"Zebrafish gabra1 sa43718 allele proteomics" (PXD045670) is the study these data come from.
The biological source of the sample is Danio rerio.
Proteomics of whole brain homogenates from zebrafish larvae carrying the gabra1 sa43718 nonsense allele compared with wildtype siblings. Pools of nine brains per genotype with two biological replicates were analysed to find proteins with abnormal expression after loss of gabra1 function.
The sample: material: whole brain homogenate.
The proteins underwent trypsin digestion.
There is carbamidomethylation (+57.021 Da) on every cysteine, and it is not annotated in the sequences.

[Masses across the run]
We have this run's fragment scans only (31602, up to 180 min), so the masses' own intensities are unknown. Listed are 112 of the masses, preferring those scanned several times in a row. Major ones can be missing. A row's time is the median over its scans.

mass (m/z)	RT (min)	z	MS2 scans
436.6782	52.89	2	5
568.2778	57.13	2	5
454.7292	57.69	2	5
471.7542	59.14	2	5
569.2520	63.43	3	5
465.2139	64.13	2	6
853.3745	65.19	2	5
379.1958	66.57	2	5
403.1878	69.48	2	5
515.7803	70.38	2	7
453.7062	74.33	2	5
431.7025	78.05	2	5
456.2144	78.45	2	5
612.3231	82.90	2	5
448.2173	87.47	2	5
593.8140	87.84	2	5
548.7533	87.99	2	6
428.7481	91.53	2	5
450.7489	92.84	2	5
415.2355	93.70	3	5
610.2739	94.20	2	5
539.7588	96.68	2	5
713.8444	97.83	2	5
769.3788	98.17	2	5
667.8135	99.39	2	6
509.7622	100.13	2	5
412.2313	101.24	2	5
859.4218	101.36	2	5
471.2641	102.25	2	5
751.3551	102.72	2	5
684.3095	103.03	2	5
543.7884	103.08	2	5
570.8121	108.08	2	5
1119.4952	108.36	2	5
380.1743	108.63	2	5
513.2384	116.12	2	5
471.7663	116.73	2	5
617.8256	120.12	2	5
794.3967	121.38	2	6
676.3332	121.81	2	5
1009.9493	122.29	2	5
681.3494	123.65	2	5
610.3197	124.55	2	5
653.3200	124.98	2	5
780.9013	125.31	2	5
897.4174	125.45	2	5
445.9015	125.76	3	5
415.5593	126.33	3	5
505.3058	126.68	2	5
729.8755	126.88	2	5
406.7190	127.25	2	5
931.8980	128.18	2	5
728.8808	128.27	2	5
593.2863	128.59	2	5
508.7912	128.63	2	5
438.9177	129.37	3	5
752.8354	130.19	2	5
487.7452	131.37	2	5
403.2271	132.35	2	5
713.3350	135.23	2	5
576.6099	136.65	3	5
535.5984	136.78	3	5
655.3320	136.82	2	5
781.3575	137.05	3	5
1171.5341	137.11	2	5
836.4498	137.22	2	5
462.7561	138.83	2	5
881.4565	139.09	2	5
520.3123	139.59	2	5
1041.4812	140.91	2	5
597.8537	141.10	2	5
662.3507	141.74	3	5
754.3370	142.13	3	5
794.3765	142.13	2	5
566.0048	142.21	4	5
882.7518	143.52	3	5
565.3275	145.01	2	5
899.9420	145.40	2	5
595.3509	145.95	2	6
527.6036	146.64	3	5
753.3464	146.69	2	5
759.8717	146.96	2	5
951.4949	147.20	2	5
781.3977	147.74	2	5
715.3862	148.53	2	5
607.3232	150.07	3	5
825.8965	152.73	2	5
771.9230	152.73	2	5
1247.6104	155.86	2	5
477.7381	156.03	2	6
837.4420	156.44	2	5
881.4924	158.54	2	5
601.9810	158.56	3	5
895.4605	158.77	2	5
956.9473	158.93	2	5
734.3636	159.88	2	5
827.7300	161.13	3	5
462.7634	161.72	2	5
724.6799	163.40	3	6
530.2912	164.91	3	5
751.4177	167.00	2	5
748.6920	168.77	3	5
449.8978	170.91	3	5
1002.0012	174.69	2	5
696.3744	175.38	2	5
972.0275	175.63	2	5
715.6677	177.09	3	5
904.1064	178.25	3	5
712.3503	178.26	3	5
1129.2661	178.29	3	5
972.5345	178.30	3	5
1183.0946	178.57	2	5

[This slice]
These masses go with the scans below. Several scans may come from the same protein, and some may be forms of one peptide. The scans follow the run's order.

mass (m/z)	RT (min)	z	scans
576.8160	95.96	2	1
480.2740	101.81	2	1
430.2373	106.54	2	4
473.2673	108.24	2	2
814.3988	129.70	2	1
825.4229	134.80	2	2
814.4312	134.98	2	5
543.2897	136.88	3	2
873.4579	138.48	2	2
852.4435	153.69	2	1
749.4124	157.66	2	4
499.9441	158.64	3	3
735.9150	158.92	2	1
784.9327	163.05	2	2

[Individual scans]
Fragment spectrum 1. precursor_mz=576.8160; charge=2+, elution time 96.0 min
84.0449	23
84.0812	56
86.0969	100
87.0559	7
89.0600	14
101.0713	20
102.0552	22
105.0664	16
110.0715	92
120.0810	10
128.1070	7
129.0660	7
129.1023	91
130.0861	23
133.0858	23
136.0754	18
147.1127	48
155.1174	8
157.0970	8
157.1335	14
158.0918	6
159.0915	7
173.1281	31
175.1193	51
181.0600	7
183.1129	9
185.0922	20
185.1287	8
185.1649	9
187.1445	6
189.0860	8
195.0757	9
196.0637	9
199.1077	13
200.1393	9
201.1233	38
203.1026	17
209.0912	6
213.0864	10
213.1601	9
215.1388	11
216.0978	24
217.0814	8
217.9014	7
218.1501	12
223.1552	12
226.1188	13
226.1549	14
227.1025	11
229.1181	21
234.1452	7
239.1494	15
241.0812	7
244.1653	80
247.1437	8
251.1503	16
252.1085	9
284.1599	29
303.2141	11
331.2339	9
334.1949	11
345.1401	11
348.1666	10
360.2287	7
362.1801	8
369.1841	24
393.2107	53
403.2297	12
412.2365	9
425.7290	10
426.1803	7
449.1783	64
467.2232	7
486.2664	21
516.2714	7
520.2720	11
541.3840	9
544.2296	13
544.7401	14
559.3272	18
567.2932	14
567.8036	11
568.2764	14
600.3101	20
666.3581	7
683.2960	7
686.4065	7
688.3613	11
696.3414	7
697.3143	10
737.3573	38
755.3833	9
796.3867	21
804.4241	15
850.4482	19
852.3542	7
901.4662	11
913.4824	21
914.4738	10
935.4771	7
Possible sequences:
1. LSEHTEVLPK | 0.99
Source protein: Negative elongation factor A isoform X1 (nelfa, A0AB32TSV4)
Fragment assignments: 84.0449 [imm E-H2O] | 84.0812 [imm K-NH3] | 86.0969 [imm L/I] | 102.0552 [imm E] | 110.0715 [imm H] | 129.1023 [y1-H2O] | 130.0861 [y1-NH3] | 147.1127 [y1] | 173.1281 [a2] | 183.1129 [b2-H2O] | 201.1233 [b2] | 226.1549 [y2-H2O] | 244.1653 [y2] | 403.2297 [y7-H2O^2] | 412.2365 [y7^2] | 467.2232 [b4] | 520.2720 [y9^2] | 568.2764 [b5] | 686.4065 [y6] | 697.3143 [b6] | 796.3867 [b7] | 935.4771 [y8-NH3]

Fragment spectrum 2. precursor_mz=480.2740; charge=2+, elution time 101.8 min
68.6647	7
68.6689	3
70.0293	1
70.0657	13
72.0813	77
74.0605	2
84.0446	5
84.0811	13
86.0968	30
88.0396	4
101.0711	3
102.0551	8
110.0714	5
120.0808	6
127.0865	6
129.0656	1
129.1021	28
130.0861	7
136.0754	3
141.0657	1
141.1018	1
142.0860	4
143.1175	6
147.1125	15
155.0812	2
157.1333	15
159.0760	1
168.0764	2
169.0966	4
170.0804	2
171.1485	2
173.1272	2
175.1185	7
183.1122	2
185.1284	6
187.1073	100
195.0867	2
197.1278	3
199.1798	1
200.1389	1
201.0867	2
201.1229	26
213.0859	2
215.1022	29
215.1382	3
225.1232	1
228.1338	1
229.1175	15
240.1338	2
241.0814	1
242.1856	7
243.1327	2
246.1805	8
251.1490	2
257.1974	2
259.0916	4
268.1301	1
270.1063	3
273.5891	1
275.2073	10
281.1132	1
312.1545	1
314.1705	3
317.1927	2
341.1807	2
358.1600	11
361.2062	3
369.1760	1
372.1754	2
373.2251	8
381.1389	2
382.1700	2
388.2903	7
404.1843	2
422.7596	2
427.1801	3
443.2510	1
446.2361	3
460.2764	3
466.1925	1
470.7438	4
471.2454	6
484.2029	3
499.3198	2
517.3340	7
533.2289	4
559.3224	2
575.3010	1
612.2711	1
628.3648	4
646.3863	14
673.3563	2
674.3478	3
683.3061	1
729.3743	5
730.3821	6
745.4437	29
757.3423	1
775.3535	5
Possible sequences:
1. DVVEELKK | 0.99
Source protein: Apolipoprotein A-II (apoa2, B3DFP9)
Fragment assignments: 72.0813 [imm V] | 84.0446 [imm E-H2O] | 84.0811 [imm K-NH3] | 86.0968 [imm L/I] | 88.0396 [a1] | 102.0551 [imm E] | 129.1021 [y1-H2O] | 130.0861 [y1-NH3] | 147.1125 [y1] | 187.1073 [a2] | 215.1022 [b2] | 215.1382 [internal EL-CO] | 225.1232 [internal EL-H2O] | 241.0814 [internal EE-H2O] | 242.1856 [internal LK] | 243.1327 [internal EL] | 257.1974 [y2-H2O] | 259.0916 [internal EE] | 275.2073 [y2] | 314.1705 [b3] | 358.1600 [internal VEE] | 372.1754 [internal EEL] | 373.2251 [y6^2] | 388.2903 [y3] | 422.7596 [y7^2] | 471.2454 [internal VEEL] | 499.3198 [y4-H2O] | 517.3340 [y4] | 628.3648 [y5-H2O] | 745.4437 [y6]
Another precursor seems to contribute: VEGPDVDVK, 2+, precursor 479.25. Ions: 229.1175 [b2] | 246.1805 [y2] | 361.2062 [y3] | 460.2764 [y4] | 575.3010 [y5] | 729.3743 [y7]

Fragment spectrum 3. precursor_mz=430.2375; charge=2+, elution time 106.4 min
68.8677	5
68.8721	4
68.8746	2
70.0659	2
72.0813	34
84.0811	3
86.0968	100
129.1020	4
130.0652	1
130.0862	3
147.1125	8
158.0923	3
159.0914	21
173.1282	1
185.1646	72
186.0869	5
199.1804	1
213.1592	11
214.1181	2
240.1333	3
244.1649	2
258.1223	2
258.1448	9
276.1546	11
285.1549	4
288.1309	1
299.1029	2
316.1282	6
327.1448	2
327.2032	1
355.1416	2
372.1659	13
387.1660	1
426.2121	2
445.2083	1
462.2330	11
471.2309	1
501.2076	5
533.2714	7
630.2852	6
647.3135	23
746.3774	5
Possible sequences:
1. LVNAWEK | 0.99
Source protein: Apolipoprotein A-II (apoa2, B3DFP9)
Fragment assignments: 72.0813 [imm V] | 84.0811 [imm K-NH3] | 86.0968 [imm L/I] | 129.1020 [y1-H2O] | 130.0862 [y1-NH3] | 147.1125 [y1] | 158.0923 [internal NA-CO] | 159.0914 [imm W] | 185.1646 [a2] | 186.0869 [internal NA] | 213.1592 [b2] | 214.1181 [internal VN] | 258.1223 [internal AW] | 258.1448 [y2-H2O] | 276.1546 [y2] | 285.1549 [internal VNA] | 288.1309 [internal WE-CO] | 316.1282 [internal WE] | 327.2032 [b3] | 372.1659 [internal NAW] | 387.1660 [internal AWE] | 445.2083 [y3-NH3] | 462.2330 [y3] | 471.2309 [internal VNAW] | 501.2076 [internal NAWE] | 533.2714 [y4] | 630.2852 [y5-NH3] | 647.3135 [y5] | 746.3774 [y6]

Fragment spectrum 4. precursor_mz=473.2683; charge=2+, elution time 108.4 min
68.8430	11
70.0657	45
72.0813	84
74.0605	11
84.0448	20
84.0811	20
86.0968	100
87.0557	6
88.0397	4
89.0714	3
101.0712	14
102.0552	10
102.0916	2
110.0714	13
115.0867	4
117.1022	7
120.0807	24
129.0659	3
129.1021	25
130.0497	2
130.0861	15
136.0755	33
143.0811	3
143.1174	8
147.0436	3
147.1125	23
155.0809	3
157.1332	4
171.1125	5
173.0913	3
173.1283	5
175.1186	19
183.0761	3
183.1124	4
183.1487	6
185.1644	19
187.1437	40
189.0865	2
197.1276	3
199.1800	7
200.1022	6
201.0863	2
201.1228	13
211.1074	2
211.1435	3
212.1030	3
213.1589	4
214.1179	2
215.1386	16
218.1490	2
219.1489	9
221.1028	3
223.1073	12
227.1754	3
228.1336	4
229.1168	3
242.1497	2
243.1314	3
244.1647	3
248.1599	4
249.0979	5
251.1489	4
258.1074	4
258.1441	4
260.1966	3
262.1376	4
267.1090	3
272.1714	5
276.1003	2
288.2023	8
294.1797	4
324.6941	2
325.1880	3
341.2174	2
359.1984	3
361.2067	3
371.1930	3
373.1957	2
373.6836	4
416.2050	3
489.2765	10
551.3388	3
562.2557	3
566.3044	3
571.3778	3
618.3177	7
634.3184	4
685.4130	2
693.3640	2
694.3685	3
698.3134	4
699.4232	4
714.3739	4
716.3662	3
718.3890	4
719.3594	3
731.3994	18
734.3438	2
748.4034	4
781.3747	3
Possible sequences:
1. TLLESQVR | 0.30
Source protein: Cytospin-B isoform X1 (specc1, A0AC58JMF8), if the peptide is right
Fragment assignments: 72.0813 [imm V] | 74.0605 [a1] | 84.0448 [imm E-H2O] | 86.0968 [imm L/I] | 101.0712 [imm Q] | 102.0552 [imm E] | 175.1186 [y1] | 187.1437 [a2] | 197.1276 [b2-H2O] | 215.1386 [b2] | 489.2765 [y4] | 618.3177 [y5] | 714.3739 [y6-NH3] | 731.3994 [y6]

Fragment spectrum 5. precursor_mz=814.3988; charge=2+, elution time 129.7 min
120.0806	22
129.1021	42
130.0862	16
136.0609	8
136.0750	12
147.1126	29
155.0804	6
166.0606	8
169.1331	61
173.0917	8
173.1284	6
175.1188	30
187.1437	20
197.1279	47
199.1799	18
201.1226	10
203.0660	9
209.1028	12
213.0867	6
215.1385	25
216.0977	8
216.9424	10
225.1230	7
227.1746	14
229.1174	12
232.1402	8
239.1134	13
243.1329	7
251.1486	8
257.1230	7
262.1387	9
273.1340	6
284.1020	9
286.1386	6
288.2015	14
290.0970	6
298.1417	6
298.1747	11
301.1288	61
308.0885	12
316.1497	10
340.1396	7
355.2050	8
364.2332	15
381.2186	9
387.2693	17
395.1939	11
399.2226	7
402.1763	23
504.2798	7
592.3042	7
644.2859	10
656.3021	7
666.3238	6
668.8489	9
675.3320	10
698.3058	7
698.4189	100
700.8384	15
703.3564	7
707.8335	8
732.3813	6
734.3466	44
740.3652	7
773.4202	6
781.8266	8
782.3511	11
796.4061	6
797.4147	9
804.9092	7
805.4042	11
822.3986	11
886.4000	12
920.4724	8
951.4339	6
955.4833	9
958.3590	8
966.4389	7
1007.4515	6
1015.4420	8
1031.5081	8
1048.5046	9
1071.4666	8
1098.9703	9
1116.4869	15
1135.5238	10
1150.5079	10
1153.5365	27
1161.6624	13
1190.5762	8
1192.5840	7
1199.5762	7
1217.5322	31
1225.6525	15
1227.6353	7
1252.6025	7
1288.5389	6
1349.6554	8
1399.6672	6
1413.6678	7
Possible sequences:
1. ITPVTTETEFNTM[Oxidation]K | 0.99
Source protein: Uncharacterized protein LOC550326 precursor (wu:fi12h07, F1R9W6)
Fragment assignments: 120.0806 [imm F] | 129.1021 [y1-H2O] | 130.0862 [y1-NH3] | 147.1126 [y1] | 187.1437 [a2] | 197.1279 [b2-H2O] | 215.1385 [b2] | 395.1939 [y3] | 592.3042 [y5-CH4SO] | 656.3021 [y5] | 805.4042 [precursor-H2O^2] | 822.3986 [y7-CH4SO] | 886.4000 [y7] | 951.4339 [y8-CH4SO] | 1015.4420 [y8] | 1116.4869 [y9] | 1153.5365 [y10-CH4SO] | 1217.5322 [y10] | 1252.6025 [y11-CH4SO] | 1349.6554 [y12-CH4SO] | 1413.6678 [y12]

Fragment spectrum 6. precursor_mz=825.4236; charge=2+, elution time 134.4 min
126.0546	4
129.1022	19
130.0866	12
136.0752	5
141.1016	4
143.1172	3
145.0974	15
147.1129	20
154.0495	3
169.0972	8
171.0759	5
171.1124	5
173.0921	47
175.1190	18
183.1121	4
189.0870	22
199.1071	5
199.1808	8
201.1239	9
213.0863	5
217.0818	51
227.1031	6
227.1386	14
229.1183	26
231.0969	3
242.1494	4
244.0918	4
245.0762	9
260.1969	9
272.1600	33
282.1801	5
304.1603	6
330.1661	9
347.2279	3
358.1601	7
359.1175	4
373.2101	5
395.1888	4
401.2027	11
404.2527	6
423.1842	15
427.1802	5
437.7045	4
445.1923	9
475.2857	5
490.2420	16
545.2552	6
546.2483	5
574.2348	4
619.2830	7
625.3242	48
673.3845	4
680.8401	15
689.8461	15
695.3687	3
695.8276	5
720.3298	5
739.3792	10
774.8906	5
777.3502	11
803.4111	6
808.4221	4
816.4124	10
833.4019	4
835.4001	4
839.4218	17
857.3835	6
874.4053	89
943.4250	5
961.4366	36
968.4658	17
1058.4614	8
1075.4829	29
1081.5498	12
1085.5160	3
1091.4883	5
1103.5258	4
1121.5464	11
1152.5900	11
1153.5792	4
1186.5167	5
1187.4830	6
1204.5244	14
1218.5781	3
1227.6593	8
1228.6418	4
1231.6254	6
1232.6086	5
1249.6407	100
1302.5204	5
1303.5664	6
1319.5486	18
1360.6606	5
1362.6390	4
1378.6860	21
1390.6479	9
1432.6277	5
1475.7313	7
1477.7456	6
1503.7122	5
Possible sequences:
1. TAVEPALEGSPTAGSLK plus a sodium ion in place of a proton (+21.982 Da), site not determined | 0.90
Source protein: Apolipoprotein A-II (apoa2, B3DFP9)
Fragment assignments: 129.1022 [y1-H2O] | 130.0866 [y1-NH3] | 141.1016 [internal PA-CO] | 143.1172 [internal AV-CO] | 145.0974 [a2] | 147.1129 [y1] | 169.0972 [internal PA] | 171.1124 [internal AV] | 173.0921 [b2] | 183.1121 [internal SL-H2O] | 199.1071 [internal PT] | 201.1239 [internal SL] | 227.1031 [internal EP] | 229.1183 [internal VE] | 260.1969 [y2] | 272.1600 [b3] | 282.1801 [internal PAL] | 347.2279 [y3] | 373.2101 [a4] | 401.2027 [b4] | 404.2527 [y4] | 475.2857 [y5] | 625.3242 [y13^2] | 673.3845 [y7] | 680.8401 [y14-H2O^2] | 689.8461 [y14^2] | 739.3792 [y15^2] | 774.8906 [y16^2] | 816.4124 [precursor-H2O^2] | 833.4019 [b8] | 968.4658 [y10] | 1081.5498 [y11] | 1152.5900 [y12] | 1231.6254 [y13-H2O] | 1232.6086 [y13-NH3] | 1249.6407 [y13] | 1360.6606 [y14-H2O] | 1378.6860 [y14] | 1390.6479 [b15] | 1477.7456 [y15]

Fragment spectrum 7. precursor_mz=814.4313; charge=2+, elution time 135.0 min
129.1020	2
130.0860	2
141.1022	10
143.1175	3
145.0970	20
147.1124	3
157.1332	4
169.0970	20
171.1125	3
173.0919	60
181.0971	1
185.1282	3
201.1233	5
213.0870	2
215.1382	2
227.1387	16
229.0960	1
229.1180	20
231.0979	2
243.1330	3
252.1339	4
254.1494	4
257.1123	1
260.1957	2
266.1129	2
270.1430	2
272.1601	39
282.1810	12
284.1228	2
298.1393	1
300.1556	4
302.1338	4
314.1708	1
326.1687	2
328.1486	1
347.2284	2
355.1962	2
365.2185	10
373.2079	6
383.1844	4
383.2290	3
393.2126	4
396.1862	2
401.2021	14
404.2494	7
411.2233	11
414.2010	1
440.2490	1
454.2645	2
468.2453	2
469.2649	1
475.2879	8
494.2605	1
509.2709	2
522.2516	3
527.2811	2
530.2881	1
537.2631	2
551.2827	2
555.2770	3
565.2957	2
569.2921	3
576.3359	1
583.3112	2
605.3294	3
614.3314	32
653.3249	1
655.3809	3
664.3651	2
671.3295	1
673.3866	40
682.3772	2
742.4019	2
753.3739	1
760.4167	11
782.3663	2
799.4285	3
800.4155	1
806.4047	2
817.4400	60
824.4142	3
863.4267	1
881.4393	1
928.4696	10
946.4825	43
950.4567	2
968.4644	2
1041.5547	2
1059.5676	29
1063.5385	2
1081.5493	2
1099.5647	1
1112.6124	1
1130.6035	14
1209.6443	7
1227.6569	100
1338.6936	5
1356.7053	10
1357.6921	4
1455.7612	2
Against scan 6, the neutral mass is about 21.98 Da lighter. The peaks in common include that scan's b3, b4, y1, y2, y3, y4, y5 and y7. Shifted by that mass, divided by the ion's charge: scan 6's y10 to 946.4825, y11 to 1059.5676, y12 to 1130.6035, y13 to 1227.6569, y13^2 to 614.3314.
Possible sequences:
1. TAVEPALEGSPTAGSLK | 0.99
Source protein: Apolipoprotein A-II (apoa2, B3DFP9)
Fragment assignments: 129.1020 [y1-H2O] | 130.0860 [y1-NH3] | 141.1022 [internal PA-CO] | 143.1175 [internal AV-CO] | 145.0970 [a2] | 147.1124 [y1] | 157.1332 [internal AL-CO] | 169.0970 [internal PA] | 171.1125 [internal AV] | 173.0919 [b2] | 185.1282 [internal AL] | 201.1233 [internal SL] | 215.1382 [internal LE-CO] | 229.1180 [internal VE] | 243.1330 [internal LE] | 252.1339 [internal PTA-H2O] | 254.1494 [b3-H2O] | 260.1957 [y2] | 270.1430 [internal PTA] | 272.1601 [b3] | 282.1810 [internal PAL] | 298.1393 [internal EPA] | 300.1556 [internal AVE] | 314.1708 [internal ALE] | 326.1687 [internal VEP] | 347.2284 [y3] | 373.2079 [a4] | 401.2021 [b4] | 404.2494 [y4] | 411.2233 [internal EPAL] | 414.2010 [internal PTAGS] | 468.2453 [internal PALEG] | 475.2879 [y5] | 527.2811 [internal PTAGSL] | 530.2881 [y11^2] | 551.2827 [b6-H2O] | 555.2770 [internal PALEGS] | 569.2921 [b6] | 576.3359 [y6] | 605.3294 [y13-H2O^2] | 614.3314 [y13^2] | 655.3809 [y7-H2O] | 664.3651 [b7-H2O] | 673.3866 [y7] | 682.3772 [b7] | 742.4019 [y8-H2O] | 760.4167 [y8] | 799.4285 [y9-H2O] | 800.4155 [y9-NH3] | 817.4400 [y9] | 928.4696 [y10-H2O] | 946.4825 [y10] | 1041.5547 [y11-H2O] | 1059.5676 [y11] | 1130.6035 [y12] | 1209.6443 [y13-H2O] | 1227.6569 [y13] | 1338.6936 [y14-H2O] | 1356.7053 [y14] | 1455.7612 [y15]

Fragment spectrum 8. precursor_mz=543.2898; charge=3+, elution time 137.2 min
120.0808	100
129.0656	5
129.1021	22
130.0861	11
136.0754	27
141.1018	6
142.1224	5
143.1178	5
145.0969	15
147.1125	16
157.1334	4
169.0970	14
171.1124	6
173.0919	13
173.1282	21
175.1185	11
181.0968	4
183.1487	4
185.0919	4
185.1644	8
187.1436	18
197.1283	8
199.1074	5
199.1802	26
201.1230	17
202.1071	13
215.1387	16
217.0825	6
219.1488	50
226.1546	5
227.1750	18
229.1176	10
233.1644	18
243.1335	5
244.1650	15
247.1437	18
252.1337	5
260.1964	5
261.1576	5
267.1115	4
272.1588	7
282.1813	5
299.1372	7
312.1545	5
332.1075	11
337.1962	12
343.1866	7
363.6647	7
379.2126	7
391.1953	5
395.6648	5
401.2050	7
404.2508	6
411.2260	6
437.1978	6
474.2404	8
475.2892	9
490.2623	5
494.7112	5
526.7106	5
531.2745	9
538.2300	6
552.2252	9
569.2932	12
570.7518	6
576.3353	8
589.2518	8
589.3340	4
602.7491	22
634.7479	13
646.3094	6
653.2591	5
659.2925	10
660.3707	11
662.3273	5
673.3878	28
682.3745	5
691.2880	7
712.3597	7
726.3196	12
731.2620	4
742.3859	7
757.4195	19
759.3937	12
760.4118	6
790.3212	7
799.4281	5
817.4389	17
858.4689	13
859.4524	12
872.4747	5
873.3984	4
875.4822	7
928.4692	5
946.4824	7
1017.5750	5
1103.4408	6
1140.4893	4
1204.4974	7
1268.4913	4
Same neutral mass as scan 7, in a different charge state, but 2 min later. Shared peaks include that scan's y2, y4, y5, y6, y7, y8, y9 and y10.
Possible sequences:
1. TAVEPALEGSPTAGSLK | 0.99
Source protein: Apolipoprotein A-II (apoa2, B3DFP9)
Fragment assignments: 129.1021 [y1-H2O] | 130.0861 [y1-NH3] | 145.0969 [a2] | 147.1125 [y1] | 173.0919 [b2] | 244.1650 [a3] | 260.1964 [y2] | 272.1588 [b3] | 337.1962 [y7^2] | 401.2050 [b4] | 404.2508 [y4] | 475.2892 [y5] | 569.2932 [b6] | 576.3353 [y6] | 673.3878 [y7] | 682.3745 [b7] | 760.4118 [y8] | 799.4281 [y9-H2O] | 817.4389 [y9] | 928.4692 [y10-H2O] | 946.4824 [y10]

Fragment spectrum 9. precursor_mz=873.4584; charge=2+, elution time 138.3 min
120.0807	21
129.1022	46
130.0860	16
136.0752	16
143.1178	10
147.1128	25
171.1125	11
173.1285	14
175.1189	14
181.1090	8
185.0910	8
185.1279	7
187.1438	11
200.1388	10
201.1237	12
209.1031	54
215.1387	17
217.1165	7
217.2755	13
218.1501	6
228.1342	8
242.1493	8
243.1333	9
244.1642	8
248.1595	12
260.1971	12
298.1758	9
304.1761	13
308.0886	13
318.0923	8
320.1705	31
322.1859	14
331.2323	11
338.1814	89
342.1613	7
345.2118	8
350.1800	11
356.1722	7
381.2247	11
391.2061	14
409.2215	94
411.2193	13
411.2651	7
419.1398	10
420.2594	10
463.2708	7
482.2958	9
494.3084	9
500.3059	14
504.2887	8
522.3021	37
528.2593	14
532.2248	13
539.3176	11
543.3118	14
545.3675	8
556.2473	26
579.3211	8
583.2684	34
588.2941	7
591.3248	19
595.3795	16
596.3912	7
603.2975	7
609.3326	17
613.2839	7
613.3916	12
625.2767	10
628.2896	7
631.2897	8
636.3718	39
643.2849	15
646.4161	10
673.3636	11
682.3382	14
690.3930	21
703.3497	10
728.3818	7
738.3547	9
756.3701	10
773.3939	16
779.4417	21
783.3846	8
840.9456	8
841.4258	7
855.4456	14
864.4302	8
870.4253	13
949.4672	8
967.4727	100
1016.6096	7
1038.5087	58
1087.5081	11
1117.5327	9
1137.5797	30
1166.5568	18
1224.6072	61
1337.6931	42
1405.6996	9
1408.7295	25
Possible sequences:
1. SIHALSVAPSTVGDYTK | 0.99
Source protein: MICOS complex subunit MIC13 (micos13, Q1LUK1)
Fragment assignments: 129.1022 [y1-H2O] | 130.0860 [y1-NH3] | 136.0752 [imm Y] | 143.1178 [internal VA-CO] | 147.1128 [y1] | 171.1125 [internal VA] | 173.1285 [a2] | 181.1090 [internal HA-CO] | 185.0910 [internal PS] | 185.1279 [internal AL] | 201.1237 [b2] | 209.1031 [internal HA] | 248.1595 [y2] | 320.1705 [b3-H2O] | 322.1859 [internal IHA] | 338.1814 [b3] | 381.2247 [b8-H2O^2] | 391.2061 [b4-H2O] | 409.2215 [b4] | 411.2193 [y3] | 494.3084 [a5] | 504.2887 [b5-H2O] | 522.3021 [b5] | 583.2684 [y5] | 591.3248 [b6-H2O] | 609.3326 [b6] | 682.3382 [y6] | 690.3930 [b7-H2O] | 773.3939 [y15^2] | 779.4417 [b8] | 783.3846 [y7] | 870.4253 [y8] | 949.4672 [y9-H2O] | 967.4727 [y9] | 1038.5087 [y10] | 1137.5797 [y11] | 1224.6072 [y12] | 1337.6931 [y13] | 1408.7295 [y14]

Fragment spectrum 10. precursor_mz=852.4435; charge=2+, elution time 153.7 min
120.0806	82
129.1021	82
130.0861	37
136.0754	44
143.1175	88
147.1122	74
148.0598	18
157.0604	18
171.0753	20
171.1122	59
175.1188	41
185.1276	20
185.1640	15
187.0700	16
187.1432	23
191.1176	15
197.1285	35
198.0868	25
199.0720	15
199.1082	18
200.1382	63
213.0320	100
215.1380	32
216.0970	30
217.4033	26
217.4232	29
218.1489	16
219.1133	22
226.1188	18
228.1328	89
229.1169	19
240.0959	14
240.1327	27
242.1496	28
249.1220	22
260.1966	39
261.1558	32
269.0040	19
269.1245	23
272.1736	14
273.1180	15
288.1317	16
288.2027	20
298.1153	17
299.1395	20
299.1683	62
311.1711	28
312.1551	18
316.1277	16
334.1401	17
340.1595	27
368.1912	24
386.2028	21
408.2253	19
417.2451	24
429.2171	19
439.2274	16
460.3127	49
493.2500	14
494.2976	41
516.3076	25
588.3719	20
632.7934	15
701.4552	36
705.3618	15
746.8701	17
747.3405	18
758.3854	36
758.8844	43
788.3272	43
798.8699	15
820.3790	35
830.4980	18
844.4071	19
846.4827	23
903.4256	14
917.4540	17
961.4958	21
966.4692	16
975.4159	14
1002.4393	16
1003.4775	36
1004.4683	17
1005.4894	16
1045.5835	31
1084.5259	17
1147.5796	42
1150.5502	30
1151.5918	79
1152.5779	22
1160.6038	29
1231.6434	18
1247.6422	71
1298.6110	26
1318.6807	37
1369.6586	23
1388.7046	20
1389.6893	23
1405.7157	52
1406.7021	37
Possible sequences:
1. AVQSASDNTELQSLLK | 0.99
Source protein: Cytospin-B isoform X1 (specc1, A0AC58JMF8)
Fragment assignments: 129.1021 [y1-H2O] | 130.0861 [y1-NH3] | 143.1175 [a2] | 147.1122 [y1] | 171.1122 [b2] | 260.1966 [y2] | 299.1683 [b3] | 368.1912 [b4-H2O] | 386.2028 [b4] | 439.2274 [b5-H2O] | 460.3127 [y4] | 588.3719 [y5] | 701.4552 [y6] | 758.3854 [y14-H2O^2] | 758.8844 [y14-NH3^2] | 830.4980 [y7] | 1045.5835 [y9] | 1160.6038 [y10] | 1247.6422 [y11] | 1318.6807 [y12] | 1388.7046 [y13-NH3] | 1405.7157 [y13]

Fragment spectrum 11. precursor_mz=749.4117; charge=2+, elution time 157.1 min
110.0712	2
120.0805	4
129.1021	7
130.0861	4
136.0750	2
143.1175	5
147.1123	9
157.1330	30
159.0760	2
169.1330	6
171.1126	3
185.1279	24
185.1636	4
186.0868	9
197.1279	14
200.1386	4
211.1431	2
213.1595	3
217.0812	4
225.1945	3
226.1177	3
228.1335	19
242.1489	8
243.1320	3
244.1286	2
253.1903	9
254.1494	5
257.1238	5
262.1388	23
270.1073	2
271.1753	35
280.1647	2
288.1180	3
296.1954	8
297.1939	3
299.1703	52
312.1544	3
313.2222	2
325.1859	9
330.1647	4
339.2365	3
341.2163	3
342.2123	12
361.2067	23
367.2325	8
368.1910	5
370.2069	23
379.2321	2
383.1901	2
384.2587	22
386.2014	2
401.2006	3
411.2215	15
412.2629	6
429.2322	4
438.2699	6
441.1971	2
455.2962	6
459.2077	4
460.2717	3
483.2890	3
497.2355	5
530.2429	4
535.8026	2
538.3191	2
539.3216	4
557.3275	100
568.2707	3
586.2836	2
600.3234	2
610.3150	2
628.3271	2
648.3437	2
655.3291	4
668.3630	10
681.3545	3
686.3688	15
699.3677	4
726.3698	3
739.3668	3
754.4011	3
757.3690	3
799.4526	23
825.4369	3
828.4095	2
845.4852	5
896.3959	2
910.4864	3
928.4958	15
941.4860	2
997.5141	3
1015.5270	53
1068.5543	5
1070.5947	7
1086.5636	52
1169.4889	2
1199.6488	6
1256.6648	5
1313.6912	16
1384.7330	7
Possible sequences:
1. IAGGLASELEPVVDK | 0.99
Source protein: Apolipoprotein A-II (apoa2, B3DFP9)
Fragment assignments: 129.1021 [y1-H2O] | 130.0861 [y1-NH3] | 143.1175 [internal GL-CO] | 147.1123 [y1] | 157.1330 [a2] | 159.0760 [internal AS] | 169.1330 [internal PV-CO] | 171.1126 [internal GL] | 185.1279 [b2] | 186.0868 [internal AGG] | 197.1279 [internal PV] | 217.0812 [internal SE] | 228.1335 [internal GGL] | 242.1489 [b3] | 243.1320 [internal EL] | 244.1286 [y2-H2O] | 262.1388 [y2] | 270.1073 [internal ASE-H2O] | 271.1753 [a4] | 288.1180 [internal ASE] | 296.1954 [internal PVV] | 299.1703 [b4] | 312.1544 [internal SEL-H2O] | 330.1647 [internal SEL] | 361.2067 [y3] | 401.2006 [internal LASE] | 411.2215 [internal PVVD] | 455.2962 [a6] | 459.2077 [internal SELE] | 460.2717 [y4] | 483.2890 [b6] | 539.3216 [y5-H2O] | 557.3275 [y5] | 600.3234 [y11^2] | 648.3437 [y13-H2O^2] | 668.3630 [y6-H2O] | 681.3545 [b8-H2O] | 686.3688 [y6] | 699.3677 [b8] | 799.4526 [y7] | 910.4864 [y8-H2O] | 928.4958 [y8] | 941.4860 [b10] | 997.5141 [y9-H2O] | 1015.5270 [y9] | 1068.5543 [y10-H2O] | 1086.5636 [y10] | 1199.6488 [y11] | 1256.6648 [y12] | 1313.6912 [y13] | 1384.7330 [y14]

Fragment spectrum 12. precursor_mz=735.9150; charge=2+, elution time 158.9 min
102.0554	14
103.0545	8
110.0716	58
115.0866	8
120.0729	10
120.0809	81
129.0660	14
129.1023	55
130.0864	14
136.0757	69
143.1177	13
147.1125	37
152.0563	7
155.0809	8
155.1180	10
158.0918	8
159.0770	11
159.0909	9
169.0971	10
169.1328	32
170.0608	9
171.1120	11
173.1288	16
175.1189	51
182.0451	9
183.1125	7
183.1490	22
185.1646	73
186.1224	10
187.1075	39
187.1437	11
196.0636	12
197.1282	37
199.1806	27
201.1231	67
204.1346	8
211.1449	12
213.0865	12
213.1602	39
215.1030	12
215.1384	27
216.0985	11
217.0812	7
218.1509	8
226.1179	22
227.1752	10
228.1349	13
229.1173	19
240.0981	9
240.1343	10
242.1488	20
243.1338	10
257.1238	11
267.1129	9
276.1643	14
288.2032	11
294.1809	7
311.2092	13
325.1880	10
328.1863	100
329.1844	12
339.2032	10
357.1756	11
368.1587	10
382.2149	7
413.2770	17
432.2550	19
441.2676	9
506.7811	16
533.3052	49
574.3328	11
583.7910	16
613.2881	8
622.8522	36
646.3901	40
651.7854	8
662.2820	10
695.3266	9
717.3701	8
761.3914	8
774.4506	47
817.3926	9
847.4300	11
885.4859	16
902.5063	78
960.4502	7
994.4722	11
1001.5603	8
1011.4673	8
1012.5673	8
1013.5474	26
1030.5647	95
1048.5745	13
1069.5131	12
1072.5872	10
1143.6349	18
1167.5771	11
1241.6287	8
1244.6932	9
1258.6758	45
Possible sequences:
1. LVDIQQQLTGSLR | 0.99
Source protein: Cytospin-B isoform X1 (specc1, A0AC58JMF8)
Fragment assignments: 158.0918 [y1-NH3] | 175.1189 [y1] | 185.1646 [a2] | 213.1602 [b2] | 288.2032 [y2] | 328.1863 [b3] | 357.1756 [internal DIQ] | 413.2770 [a4] | 432.2550 [y4] | 441.2676 [b4] | 506.7811 [y9-H2O^2] | 533.3052 [y5] | 646.3901 [y6] | 774.4506 [y7] | 885.4859 [y8-NH3] | 902.5063 [y8] | 1013.5474 [y9-NH3] | 1030.5647 [y9] | 1258.6758 [y11]

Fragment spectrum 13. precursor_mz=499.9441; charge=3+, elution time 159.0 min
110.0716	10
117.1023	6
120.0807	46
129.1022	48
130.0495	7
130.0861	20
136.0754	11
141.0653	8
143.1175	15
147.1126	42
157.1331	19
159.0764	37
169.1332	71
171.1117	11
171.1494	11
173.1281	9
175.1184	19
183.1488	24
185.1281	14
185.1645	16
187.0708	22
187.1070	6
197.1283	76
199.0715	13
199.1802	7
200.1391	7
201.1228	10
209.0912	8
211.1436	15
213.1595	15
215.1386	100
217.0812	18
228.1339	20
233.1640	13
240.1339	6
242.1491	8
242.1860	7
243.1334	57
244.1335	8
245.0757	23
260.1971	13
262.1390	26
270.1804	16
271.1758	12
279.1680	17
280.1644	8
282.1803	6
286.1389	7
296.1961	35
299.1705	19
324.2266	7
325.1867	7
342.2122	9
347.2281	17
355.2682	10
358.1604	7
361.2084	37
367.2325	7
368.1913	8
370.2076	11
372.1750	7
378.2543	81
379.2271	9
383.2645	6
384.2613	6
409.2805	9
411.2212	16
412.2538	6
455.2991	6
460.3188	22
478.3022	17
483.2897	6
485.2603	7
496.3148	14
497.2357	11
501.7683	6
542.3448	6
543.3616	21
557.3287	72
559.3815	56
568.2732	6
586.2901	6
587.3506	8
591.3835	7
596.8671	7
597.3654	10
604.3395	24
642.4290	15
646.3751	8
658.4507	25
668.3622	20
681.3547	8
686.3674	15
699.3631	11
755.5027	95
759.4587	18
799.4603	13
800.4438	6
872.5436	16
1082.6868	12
The same neutral mass as scan 11, in a different charge state, but 2 min later. The peaks in common include scan 11's b6, b8, y1, y2, y3, y5, y6 and y7.
Possible sequences:
1. IAGGLASELEPVVDK | 0.99
Source protein: Apolipoprotein A-II (apoa2, B3DFP9)
Fragment assignments: 129.1022 [y1-H2O] | 130.0861 [y1-NH3] | 147.1126 [y1] | 157.1331 [a2] | 185.1281 [b2] | 242.1491 [b3] | 262.1390 [y2] | 271.1758 [a4] | 279.1680 [y5^2] | 299.1705 [b4] | 361.2084 [y3] | 384.2613 [a5] | 412.2538 [b5] | 455.2991 [a6] | 483.2897 [b6] | 557.3287 [y5] | 668.3622 [y6-H2O] | 681.3547 [b8-H2O] | 686.3674 [y6] | 699.3631 [b8] | 799.4603 [y7]

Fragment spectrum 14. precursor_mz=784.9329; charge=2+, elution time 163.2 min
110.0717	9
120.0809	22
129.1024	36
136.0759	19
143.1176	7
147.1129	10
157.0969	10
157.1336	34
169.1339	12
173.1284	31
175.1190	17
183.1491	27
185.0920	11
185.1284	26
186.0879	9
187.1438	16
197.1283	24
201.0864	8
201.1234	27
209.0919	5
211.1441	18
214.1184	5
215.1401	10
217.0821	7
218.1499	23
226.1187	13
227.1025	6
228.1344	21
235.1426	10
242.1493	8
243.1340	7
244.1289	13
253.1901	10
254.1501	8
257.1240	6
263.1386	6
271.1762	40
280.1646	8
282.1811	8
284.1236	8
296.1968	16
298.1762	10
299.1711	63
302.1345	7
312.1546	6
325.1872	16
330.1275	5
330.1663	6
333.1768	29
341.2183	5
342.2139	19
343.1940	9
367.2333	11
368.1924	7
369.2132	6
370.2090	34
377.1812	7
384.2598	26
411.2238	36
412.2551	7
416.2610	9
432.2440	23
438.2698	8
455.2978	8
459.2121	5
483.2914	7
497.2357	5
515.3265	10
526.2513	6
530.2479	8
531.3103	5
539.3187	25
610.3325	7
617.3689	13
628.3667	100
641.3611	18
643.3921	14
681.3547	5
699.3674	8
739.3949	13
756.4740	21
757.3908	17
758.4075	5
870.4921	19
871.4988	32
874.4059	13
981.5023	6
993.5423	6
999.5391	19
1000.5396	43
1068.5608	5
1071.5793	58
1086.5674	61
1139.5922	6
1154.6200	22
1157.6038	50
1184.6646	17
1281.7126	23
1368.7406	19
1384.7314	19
Relative to scan 13, this peptide measures about 71.04 Da heavier. Recurring here: that scan's b2, b3, b4, b5, b6 and b8. Moved by the same mass: that scan's y1 to 218.1499 (y2 here), y2 to 333.1768 (y3 here), y3 to 432.2440 (y4 here), y5 to 628.3667 (y6 here), y7 to 870.4921 (y8 here).
Possible sequences:
1. IAGGLASELEPVVDKA | 0.99
Source protein: Apolipoprotein A-II (apoa2, B3DFP9)
Fragment assignments: 157.1336 [a2] | 185.1284 [b2] | 186.0879 [internal AGG] | 201.1234 [y2-NH3] | 218.1499 [y2] | 228.1344 [internal GGL] | 242.1493 [b3] | 271.1762 [a4] | 296.1968 [internal PVV] | 299.1711 [b4] | 312.1546 [internal SEL-H2O] | 330.1663 [internal SEL] | 333.1768 [y3] | 384.2598 [a5] | 411.2238 [internal PVVD] | 412.2551 [b5] | 432.2440 [y4] | 455.2978 [a6] | 483.2914 [b6] | 531.3103 [y5] | 539.3187 [internal PVVDK] | 628.3667 [y6] | 681.3547 [b8-H2O] | 699.3674 [b8] | 739.3949 [y7-H2O] | 870.4921 [y8] | 999.5391 [y9] | 1068.5608 [y10-H2O] | 1086.5674 [y10] | 1139.5922 [y11-H2O] | 1157.6038 [y11] | 1384.7314 [y14]

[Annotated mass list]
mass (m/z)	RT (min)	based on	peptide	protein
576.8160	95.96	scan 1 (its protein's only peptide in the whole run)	LSEHTEVLPK	nelfa (rests on one peptide)
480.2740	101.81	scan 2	DVVEELKK	apoa2
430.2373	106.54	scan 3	LVNAWEK	apoa2
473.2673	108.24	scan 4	TLLESQVR (only a guess)	specc1, if the peptide is right
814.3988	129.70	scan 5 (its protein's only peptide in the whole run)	ITPVTTETEFNTM[Oxidation]K	wu:fi12h07 (rests on one peptide)
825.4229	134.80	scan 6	TAVEPALEGSPTAGSLK + a sodium ion in place of a proton (+21.982 Da) (site open)	apoa2
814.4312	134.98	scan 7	TAVEPALEGSPTAGSLK	apoa2
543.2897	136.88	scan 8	TAVEPALEGSPTAGSLK	apoa2
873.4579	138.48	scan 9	SIHALSVAPSTVGDYTK	micos13
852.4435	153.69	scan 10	AVQSASDNTELQSLLK	specc1
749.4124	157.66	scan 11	IAGGLASELEPVVDK	apoa2
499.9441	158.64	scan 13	IAGGLASELEPVVDK	apoa2
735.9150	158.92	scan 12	LVDIQQQLTGSLR	specc1
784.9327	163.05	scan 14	IAGGLASELEPVVDKA	apoa2

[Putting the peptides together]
- Scans 2, 3, 6, 7, 8, 11, 13 and 14: 5 peptides of Apolipoprotein A-II (apoa2, B3DFP9). These scans cover residues 44-50, 53-77 and 87-102 of its 141 residues.
- Scans 10 and 12: 2 peptides of Cytospin-B isoform X1 (specc1, A0AC58JMF8). These scans cover residues 449-461 and 535-550 of its 1011 residues. Scan 4 may belong here too.